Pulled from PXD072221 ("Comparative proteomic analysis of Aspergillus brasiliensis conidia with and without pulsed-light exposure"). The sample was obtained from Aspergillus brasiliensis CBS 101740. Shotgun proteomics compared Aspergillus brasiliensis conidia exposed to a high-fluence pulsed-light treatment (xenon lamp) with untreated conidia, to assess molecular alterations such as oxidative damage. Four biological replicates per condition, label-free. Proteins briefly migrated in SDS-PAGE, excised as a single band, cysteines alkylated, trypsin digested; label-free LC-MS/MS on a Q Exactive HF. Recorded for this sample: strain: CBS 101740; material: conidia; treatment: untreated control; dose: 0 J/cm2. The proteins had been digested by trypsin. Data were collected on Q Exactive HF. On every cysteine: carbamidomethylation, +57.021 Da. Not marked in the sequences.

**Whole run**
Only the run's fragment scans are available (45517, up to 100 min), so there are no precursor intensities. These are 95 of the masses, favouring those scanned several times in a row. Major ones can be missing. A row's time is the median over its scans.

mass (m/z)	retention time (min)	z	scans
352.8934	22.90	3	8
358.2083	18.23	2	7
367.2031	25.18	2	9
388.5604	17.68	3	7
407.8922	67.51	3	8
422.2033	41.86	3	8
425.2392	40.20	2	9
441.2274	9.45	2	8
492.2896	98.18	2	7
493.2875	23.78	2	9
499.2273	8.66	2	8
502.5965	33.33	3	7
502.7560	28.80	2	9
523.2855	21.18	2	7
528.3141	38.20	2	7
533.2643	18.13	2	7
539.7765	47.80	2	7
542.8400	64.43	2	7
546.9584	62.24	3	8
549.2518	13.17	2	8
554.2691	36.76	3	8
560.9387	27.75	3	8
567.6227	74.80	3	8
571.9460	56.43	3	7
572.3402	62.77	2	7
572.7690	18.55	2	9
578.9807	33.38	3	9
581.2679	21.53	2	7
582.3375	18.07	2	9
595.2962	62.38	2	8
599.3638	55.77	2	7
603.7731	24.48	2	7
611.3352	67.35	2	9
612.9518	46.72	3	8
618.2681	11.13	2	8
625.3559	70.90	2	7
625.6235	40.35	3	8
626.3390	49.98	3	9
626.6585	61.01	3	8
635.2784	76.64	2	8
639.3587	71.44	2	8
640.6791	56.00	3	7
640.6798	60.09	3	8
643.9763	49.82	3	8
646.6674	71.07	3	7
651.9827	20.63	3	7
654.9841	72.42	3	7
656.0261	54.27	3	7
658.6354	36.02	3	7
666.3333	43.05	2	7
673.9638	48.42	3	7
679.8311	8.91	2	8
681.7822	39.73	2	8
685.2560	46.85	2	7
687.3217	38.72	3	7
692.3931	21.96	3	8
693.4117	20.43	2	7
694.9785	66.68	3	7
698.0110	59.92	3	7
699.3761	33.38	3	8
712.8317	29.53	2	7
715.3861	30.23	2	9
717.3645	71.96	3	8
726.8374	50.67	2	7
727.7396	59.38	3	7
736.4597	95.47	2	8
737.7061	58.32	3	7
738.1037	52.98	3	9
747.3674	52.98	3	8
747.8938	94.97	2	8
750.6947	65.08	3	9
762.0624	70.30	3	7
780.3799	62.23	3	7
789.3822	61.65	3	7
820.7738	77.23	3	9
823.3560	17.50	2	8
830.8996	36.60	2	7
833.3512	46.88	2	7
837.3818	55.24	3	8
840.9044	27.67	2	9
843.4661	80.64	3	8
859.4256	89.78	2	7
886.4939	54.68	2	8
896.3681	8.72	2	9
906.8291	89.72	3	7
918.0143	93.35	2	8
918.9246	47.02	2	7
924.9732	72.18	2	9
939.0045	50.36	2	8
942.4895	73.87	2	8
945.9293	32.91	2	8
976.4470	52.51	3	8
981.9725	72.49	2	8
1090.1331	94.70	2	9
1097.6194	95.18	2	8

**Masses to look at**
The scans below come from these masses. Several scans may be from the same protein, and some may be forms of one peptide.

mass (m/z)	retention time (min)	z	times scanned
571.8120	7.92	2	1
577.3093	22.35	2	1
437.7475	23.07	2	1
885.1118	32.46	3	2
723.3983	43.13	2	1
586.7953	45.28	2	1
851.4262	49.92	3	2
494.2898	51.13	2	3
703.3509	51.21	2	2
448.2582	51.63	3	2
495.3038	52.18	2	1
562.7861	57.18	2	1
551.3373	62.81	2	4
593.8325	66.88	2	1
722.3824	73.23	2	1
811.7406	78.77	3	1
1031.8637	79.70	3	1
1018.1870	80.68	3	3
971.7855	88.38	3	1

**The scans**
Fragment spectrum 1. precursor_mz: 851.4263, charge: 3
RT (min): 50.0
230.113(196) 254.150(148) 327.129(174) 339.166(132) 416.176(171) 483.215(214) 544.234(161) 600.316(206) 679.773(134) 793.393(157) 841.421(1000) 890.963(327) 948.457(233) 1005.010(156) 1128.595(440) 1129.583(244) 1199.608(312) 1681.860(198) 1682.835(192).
Explained peaks:
ion	m/z
internal-TGA	230.113
internal-VPG	254.150
b4-H2O	327.129
b5	416.176
internal-PGVND	483.215
b6	544.234
y11++	600.316
y16++	841.421
y17++	890.963
y18++	948.457
y19++	1005.010
y10	1128.595
y16	1681.860
Best match: ADTGAQIDVPGVNDAPDESGRVQIK
Estimated probability: 90%
Protein: K Homology domain-containing protein (ASPBRDRAFT_249788, A0A1L9V1Q4)

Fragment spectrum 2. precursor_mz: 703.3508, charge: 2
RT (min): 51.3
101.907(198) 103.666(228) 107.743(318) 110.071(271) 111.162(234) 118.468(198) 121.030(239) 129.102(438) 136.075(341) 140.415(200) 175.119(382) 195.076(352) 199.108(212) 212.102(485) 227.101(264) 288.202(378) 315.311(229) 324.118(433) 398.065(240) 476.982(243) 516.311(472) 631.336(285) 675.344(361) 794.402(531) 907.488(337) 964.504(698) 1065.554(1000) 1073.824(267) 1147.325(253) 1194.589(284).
Explained peaks:
ion	m/z
imm Y	136.075
y1	175.119
b2-NH3	195.076
internal-PE-CO	199.108
b2	212.102
internal-PE	227.101
y2	288.202
b3-NH3	324.118
y4	516.311
y5	631.336
y6	794.402
y7	907.488
y8	964.504
y9	1065.554
y10	1194.589
Best match: NPETGLYDVEIR
Estimated probability: 99%
Protein: Large ribosomal subunit protein uL6 alpha-beta domain-containing protein (ASPBRDRAFT_41871, A0A1L9UQW2)

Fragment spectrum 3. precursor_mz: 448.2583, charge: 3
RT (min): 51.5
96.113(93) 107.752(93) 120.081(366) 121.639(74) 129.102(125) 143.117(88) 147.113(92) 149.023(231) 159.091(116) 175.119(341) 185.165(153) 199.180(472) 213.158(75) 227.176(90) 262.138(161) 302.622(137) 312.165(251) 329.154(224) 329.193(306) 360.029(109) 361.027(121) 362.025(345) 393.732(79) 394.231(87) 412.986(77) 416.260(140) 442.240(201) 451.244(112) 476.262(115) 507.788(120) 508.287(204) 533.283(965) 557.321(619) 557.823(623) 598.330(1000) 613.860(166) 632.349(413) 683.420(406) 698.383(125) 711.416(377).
Explained peaks:
ion	m/z
imm F	120.081
y1	175.119
internal-IV-CO	185.165
internal-IV	213.158
y3-NH3	312.165
b3	329.154
y3	329.193
b4	442.240
y4	476.262
b10++	507.788
y5	533.283
b6	598.330
y6	632.349
a7	683.420
b7	711.416
Best match: RGDIVGIVGFPGR
Estimated probability: 99%
Protein: Lysine--tRNA ligase (ASPBRDRAFT_36867, A0A1L9V152)

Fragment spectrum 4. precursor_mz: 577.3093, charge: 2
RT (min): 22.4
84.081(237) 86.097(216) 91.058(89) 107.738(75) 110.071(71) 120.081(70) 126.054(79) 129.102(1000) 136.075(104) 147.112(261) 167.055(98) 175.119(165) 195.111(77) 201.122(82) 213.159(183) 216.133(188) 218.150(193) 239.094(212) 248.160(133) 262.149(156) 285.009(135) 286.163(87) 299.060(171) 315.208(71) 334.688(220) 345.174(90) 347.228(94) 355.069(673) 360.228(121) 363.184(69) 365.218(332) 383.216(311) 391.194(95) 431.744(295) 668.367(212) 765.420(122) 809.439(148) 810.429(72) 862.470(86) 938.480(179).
Explained peaks:
ion	m/z
imm K-NH3	84.081
imm L/I	86.097
imm F	120.081
y1-H2O	129.102
y1	147.112
b2	216.133
y2	248.160
b3	345.174
y3	347.228
y7	809.439
y8	938.480
Best match: SKEFDSIVTK
Estimated probability: 99%
Protein: K Homology domain-containing protein (ASPBRDRAFT_249788, A0A1L9V1Q4)

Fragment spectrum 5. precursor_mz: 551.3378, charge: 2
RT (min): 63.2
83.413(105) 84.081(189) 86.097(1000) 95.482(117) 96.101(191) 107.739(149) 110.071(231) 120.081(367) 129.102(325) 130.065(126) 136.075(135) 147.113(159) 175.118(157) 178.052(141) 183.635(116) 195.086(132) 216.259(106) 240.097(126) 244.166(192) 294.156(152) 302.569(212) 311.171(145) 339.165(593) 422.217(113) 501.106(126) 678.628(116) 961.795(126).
Explained peaks: no assignments
Best match: no confident match

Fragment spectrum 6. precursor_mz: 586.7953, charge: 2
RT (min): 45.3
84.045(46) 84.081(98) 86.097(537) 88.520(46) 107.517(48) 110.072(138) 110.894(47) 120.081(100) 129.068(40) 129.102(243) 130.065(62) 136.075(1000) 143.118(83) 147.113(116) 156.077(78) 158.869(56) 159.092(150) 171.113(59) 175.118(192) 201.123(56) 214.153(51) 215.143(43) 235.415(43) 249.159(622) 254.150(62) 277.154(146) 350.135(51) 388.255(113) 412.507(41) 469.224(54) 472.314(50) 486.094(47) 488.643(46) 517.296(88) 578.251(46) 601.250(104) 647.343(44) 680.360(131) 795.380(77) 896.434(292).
Explained peaks:
ion	m/z
imm E-H2O	84.045
imm K-NH3	84.081
imm L/I	86.097
y1-H2O	129.102
imm Y	136.075
internal-GL-CO	143.118
y1	147.113
internal-GL	171.113
y2-NH3	201.123
a2	249.159
b2	277.154
internal-YEG	350.135
y4	388.255
y5	517.296
y6	680.360
y7	795.380
y8	896.434
Best match: YLTDYEGLAK
Estimated probability: 99%
Protein: Lysine--tRNA ligase (ASPBRDRAFT_36867, A0A1L9V152)

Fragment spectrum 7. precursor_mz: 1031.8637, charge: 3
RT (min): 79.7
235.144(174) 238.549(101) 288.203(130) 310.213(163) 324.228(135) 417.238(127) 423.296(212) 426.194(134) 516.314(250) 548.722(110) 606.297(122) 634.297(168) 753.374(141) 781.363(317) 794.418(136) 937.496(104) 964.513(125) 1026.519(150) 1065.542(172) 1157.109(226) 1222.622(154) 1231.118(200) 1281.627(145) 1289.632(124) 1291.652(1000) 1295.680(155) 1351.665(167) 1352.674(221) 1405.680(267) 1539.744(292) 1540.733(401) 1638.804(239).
Against scan 2, the neutral mass is about 1687.88 Da heavier. The peaks in common include scan 2's y2, y4, y8 and y9.
Explained peaks:
ion	m/z
a2	235.144
y2	288.203
y3	417.238
b3	426.194
y4	516.314
b5	634.297
a6	753.374
b6	781.363
y8	964.513
y9	1065.542
y20++	1157.109
b22++	1289.632
y11	1291.652
y12	1405.680
Best match: YVYAHFPINVNIEKNPETGLYDVEIR
Estimated probability: 90%
Protein: Large ribosomal subunit protein uL6 alpha-beta domain-containing protein (ASPBRDRAFT_41871, A0A1L9UQW2)

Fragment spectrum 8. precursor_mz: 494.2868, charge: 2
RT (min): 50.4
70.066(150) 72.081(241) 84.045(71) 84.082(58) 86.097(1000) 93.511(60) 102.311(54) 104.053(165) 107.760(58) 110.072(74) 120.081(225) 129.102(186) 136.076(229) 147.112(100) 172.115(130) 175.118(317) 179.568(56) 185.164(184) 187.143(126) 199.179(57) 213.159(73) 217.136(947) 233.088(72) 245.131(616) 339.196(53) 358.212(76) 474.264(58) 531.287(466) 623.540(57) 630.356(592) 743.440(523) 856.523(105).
Explained peaks:
ion	m/z
imm V	72.081
imm E-H2O	84.045
imm L/I	86.097
imm M	104.053
y1	175.118
internal-IV-CO	185.164
internal-IV	213.159
a2	217.136
b2	245.131
b3	358.212
y4	474.264
y5	531.287
y6	630.356
y7	743.440
y8	856.523
Best match: MLIVGGLER
Estimated probability: 99%
Protein: Lysine--tRNA ligase (ASPBRDRAFT_36867, A0A1L9V152)

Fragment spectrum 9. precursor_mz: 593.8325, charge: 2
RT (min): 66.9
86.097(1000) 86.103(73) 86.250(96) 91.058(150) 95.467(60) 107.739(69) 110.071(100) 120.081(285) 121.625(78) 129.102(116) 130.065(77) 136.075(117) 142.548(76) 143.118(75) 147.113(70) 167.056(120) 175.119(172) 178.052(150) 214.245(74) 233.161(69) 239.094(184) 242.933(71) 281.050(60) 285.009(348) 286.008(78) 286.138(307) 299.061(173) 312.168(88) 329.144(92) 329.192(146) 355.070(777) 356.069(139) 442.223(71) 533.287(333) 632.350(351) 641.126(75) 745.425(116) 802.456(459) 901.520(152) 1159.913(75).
Against scan 3, this peptide measures about 156.10 Da lighter. Recurring here: that scan's y1, y3, y5 and y6. Shifted by that mass: that scan's b4 to 286.138 (b3 here), b6 to 442.223 (b5 here).
Explained peaks:
ion	m/z
imm L/I	86.097
imm F	120.081
y1	175.119
b3	286.138
y3-NH3	312.168
y3	329.192
b5	442.223
y5	533.287
y6	632.350
y7	745.425
y8	802.456
y9	901.520
Best match: GDIVGIVGFPGR
Estimated probability: 99%
Protein: Lysine--tRNA ligase (ASPBRDRAFT_36867, A0A1L9V152)

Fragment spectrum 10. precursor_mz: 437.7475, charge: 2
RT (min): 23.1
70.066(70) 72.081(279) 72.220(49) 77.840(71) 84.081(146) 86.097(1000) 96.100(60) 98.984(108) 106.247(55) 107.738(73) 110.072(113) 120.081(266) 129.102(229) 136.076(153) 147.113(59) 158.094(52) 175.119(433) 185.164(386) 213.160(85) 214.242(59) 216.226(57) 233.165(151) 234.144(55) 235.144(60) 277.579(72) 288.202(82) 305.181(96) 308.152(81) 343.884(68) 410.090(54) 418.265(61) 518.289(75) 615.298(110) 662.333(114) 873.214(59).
Explained peaks:
ion	m/z
imm V	72.081
imm K-NH3	84.081
imm L/I	86.097
y1-H2O	129.102
y1	147.113
a2	185.164
b2	213.160
y2	234.144
y3	305.181
y4	418.265
y6	662.333
Best match: LVEDLASK
Estimated probability: 99%
Protein: K Homology domain-containing protein (ASPBRDRAFT_249788, A0A1L9V1Q4)

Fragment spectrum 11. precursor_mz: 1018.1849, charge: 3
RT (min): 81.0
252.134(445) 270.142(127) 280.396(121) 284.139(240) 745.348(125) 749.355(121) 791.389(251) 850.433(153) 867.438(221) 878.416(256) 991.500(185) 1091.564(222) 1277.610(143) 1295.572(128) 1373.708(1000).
Explained peaks:
ion	m/z
internal-PW	284.139
y8	791.389
b9-NH3	850.433
y9	878.416
y10	991.500
b13-H2O	1277.610
y13	1373.708
Best match: IVDNSPAAVDPSEPATIPWVLSGTSDNVAK as its M+2 isotope
Estimated probability: 60%
Protein: K Homology domain-containing protein (ASPBRDRAFT_249788, A0A1L9V1Q4), if the peptide is right

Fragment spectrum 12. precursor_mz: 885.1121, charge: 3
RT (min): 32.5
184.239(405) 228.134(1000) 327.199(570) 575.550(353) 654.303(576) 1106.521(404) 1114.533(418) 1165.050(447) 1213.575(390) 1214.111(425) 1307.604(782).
Explained peaks:
ion	m/z
b2	228.134
b3	327.199
y10++	654.303
b21-NH3++	1106.521
y20++	1114.533
y22++	1213.575
y10	1307.604
Best match: VQVVAQAQHATGGVPFEDQHEHLR
Estimated probability: 60%
Protein: Lysine--tRNA ligase (ASPBRDRAFT_36867, A0A1L9V152), if the peptide is right

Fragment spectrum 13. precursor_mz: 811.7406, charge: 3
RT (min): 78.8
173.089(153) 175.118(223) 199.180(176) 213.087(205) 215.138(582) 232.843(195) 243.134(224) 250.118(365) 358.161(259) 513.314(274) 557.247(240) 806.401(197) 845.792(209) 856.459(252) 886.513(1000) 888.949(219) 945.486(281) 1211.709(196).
Explained peaks: no assignments
Best match: unassigned

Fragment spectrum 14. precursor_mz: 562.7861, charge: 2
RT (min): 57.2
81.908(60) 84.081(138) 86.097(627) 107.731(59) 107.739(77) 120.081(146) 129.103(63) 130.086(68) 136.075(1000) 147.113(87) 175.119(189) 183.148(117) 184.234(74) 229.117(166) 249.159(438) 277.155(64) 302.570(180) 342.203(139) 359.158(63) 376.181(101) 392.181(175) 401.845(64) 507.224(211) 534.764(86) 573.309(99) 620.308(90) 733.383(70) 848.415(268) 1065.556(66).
Explained peaks:
ion	m/z
imm K-NH3	84.081
imm L/I	86.097
y1-H2O	129.103
y1-NH3	130.086
imm Y	136.075
y1	147.113
internal-LD	229.117
a2	249.159
b2	277.155
internal-LDL	342.203
y3-NH3	359.158
y3	376.181
b3	392.181
y4	507.224
y5	620.308
y6	733.383
y7	848.415
Best match: YLDLIMNDK
Estimated probability: 99%
Protein: Lysine--tRNA ligase (ASPBRDRAFT_36867, A0A1L9V152)

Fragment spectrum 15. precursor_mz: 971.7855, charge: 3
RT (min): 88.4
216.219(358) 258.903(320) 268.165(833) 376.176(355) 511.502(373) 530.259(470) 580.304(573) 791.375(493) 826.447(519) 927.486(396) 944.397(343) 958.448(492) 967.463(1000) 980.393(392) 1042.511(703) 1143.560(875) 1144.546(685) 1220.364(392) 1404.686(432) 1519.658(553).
Explained peaks:
ion	m/z
internal-PGI	268.165
internal-PGIFD	530.259
y5	580.304
y7	826.447
y8	927.486
y17-H2O++	958.448
y17++	967.463
y9	1042.511
y10	1143.560
Best match: TSTSTSDGSGVPGIFDNFTDTFVNAFTK
Estimated probability: 90%
Protein: Sorting nexin-4 (ASPBRDRAFT_52713, A0A1L9USI9)

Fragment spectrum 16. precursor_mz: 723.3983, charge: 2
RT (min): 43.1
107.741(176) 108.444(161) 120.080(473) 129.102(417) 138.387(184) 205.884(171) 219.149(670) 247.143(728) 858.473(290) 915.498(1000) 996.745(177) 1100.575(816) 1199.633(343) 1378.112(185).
Explained peaks:
ion	m/z
imm F	120.080
a2	219.149
b2	247.143
y8	858.473
y9	915.498
y11	1100.575
y12	1199.633
Best match: FVVGQGGSQINAIR
Estimated probability: 90%
Protein: K Homology domain-containing protein (ASPBRDRAFT_249788, A0A1L9V1Q4)

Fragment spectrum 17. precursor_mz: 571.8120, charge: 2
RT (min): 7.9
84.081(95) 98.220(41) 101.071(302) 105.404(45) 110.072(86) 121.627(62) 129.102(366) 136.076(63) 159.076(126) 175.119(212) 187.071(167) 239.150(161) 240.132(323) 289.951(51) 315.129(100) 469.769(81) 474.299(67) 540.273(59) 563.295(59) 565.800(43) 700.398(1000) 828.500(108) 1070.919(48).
Explained peaks:
ion	m/z
imm K-NH3	84.081
imm Q	101.071
a2	159.076
y1	175.119
b2	187.071
b3	315.129
y8-H2O++	469.769
y4	474.299
b5	540.273
p-NH3++	563.295
y6	700.398
y7	828.500
Best match: GEQKPEVTVR
Estimated probability: 99%
Protein: Lysine--tRNA ligase (ASPBRDRAFT_36867, A0A1L9V152)

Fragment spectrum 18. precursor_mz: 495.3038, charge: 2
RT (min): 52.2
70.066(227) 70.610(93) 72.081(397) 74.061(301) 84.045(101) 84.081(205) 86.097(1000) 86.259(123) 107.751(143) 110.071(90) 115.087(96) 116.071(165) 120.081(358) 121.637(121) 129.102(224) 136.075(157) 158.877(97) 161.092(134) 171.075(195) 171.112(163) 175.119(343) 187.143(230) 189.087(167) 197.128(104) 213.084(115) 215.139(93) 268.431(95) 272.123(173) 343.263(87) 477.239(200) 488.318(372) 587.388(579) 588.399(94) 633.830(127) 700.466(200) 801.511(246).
Explained peaks:
ion	m/z
imm V	72.081
a1	74.061
imm L/I	86.097
a2	161.092
b2-H2O	171.075
y1	175.119
internal-TL-CO	187.143
b2	189.087
internal-TL-H2O	197.128
internal-TL	215.139
b3-H2O	272.123
y4	488.318
y5	587.388
y6	700.466
y7	801.511
Best match: TSTLVSILR
Estimated probability: 99%
Protein: Nicotinate-nucleotide pyrophosphorylase [carboxylating] (ASPBRDRAFT_114727, A0A1L9V376)

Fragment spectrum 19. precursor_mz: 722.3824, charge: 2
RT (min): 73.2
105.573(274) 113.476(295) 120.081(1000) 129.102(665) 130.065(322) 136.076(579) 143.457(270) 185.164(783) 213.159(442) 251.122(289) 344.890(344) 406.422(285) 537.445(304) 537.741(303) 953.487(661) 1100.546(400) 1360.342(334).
Explained peaks:
ion	m/z
imm F	120.081
y1-H2O	129.102
imm Y	136.076
a2	185.164
b2	213.159
y8	953.487
y9	1100.546
Best match: LVMFLTDNYSIK
Estimated probability: 90%
Protein: Lysine--tRNA ligase (ASPBRDRAFT_36867, A0A1L9V152)

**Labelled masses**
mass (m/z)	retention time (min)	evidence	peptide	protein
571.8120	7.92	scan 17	GEQKPEVTVR	Lysine--tRNA ligase (A0A1L9V152)
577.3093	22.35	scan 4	SKEFDSIVTK	K Homology domain-containing protein (A0A1L9V1Q4)
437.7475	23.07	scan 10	LVEDLASK	K Homology domain-containing protein (A0A1L9V1Q4)
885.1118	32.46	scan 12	VQVVAQAQHATGGVPFEDQHEHLR (uncertain)	Lysine--tRNA ligase (A0A1L9V152), if the peptide is right
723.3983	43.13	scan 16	FVVGQGGSQINAIR	K Homology domain-containing protein (A0A1L9V1Q4)
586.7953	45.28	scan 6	YLTDYEGLAK	Lysine--tRNA ligase (A0A1L9V152)
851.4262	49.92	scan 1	ADTGAQIDVPGVNDAPDESGRVQIK	K Homology domain-containing protein (A0A1L9V1Q4)
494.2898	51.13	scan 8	MLIVGGLER	Lysine--tRNA ligase (A0A1L9V152)
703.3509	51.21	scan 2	NPETGLYDVEIR	Large ribosomal subunit protein uL6 alpha-beta domain-containing protein (A0A1L9UQW2)
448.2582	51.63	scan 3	RGDIVGIVGFPGR	Lysine--tRNA ligase (A0A1L9V152)
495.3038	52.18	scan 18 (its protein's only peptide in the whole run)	TSTLVSILR	Nicotinate-nucleotide pyrophosphorylase [carboxylating] (A0A1L9V376) (rests on one peptide)
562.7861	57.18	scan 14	YLDLIMNDK	Lysine--tRNA ligase (A0A1L9V152)
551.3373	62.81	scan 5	not assigned	-
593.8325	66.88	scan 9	GDIVGIVGFPGR	Lysine--tRNA ligase (A0A1L9V152)
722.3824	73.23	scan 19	LVMFLTDNYSIK	Lysine--tRNA ligase (A0A1L9V152)
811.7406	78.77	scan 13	not assigned	-
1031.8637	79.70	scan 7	YVYAHFPINVNIEKNPETGLYDVEIR	Large ribosomal subunit protein uL6 alpha-beta domain-containing protein (A0A1L9UQW2)
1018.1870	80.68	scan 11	IVDNSPAAVDPSEPATIPWVLSGTSDNVAK as its M+2 isotope (uncertain)	K Homology domain-containing protein (A0A1L9V1Q4), if the peptide is right
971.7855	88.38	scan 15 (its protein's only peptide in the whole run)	TSTSTSDGSGVPGIFDNFTDTFVNAFTK	Sorting nexin-4 (A0A1L9USI9) (rests on one peptide)

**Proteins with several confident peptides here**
- Scans 1, 4, 10 and 16: 4 peptides of K Homology domain-containing protein (ASPBRDRAFT_249788, A0A1L9V1Q4). These scans cover residues 696-703, 914-938, 957-966 and 1249-1262 of its 1311 residues. Scan 11 may belong here too.
- Scans 2 and 7: 2 peptides of Large ribosomal subunit protein uL6 alpha-beta domain-containing protein (ASPBRDRAFT_41871, A0A1L9UQW2). These scans cover residues 92-117 of its 192 residues.
- Scans 3, 6, 8, 9, 14, 17 and 19: 7 peptides of Lysine--tRNA ligase (ASPBRDRAFT_36867, A0A1L9V152). These scans cover residues 107-126, 177-189, 235-243, 310-318 and 556-567 of its 604 residues. Scan 12 may belong here too.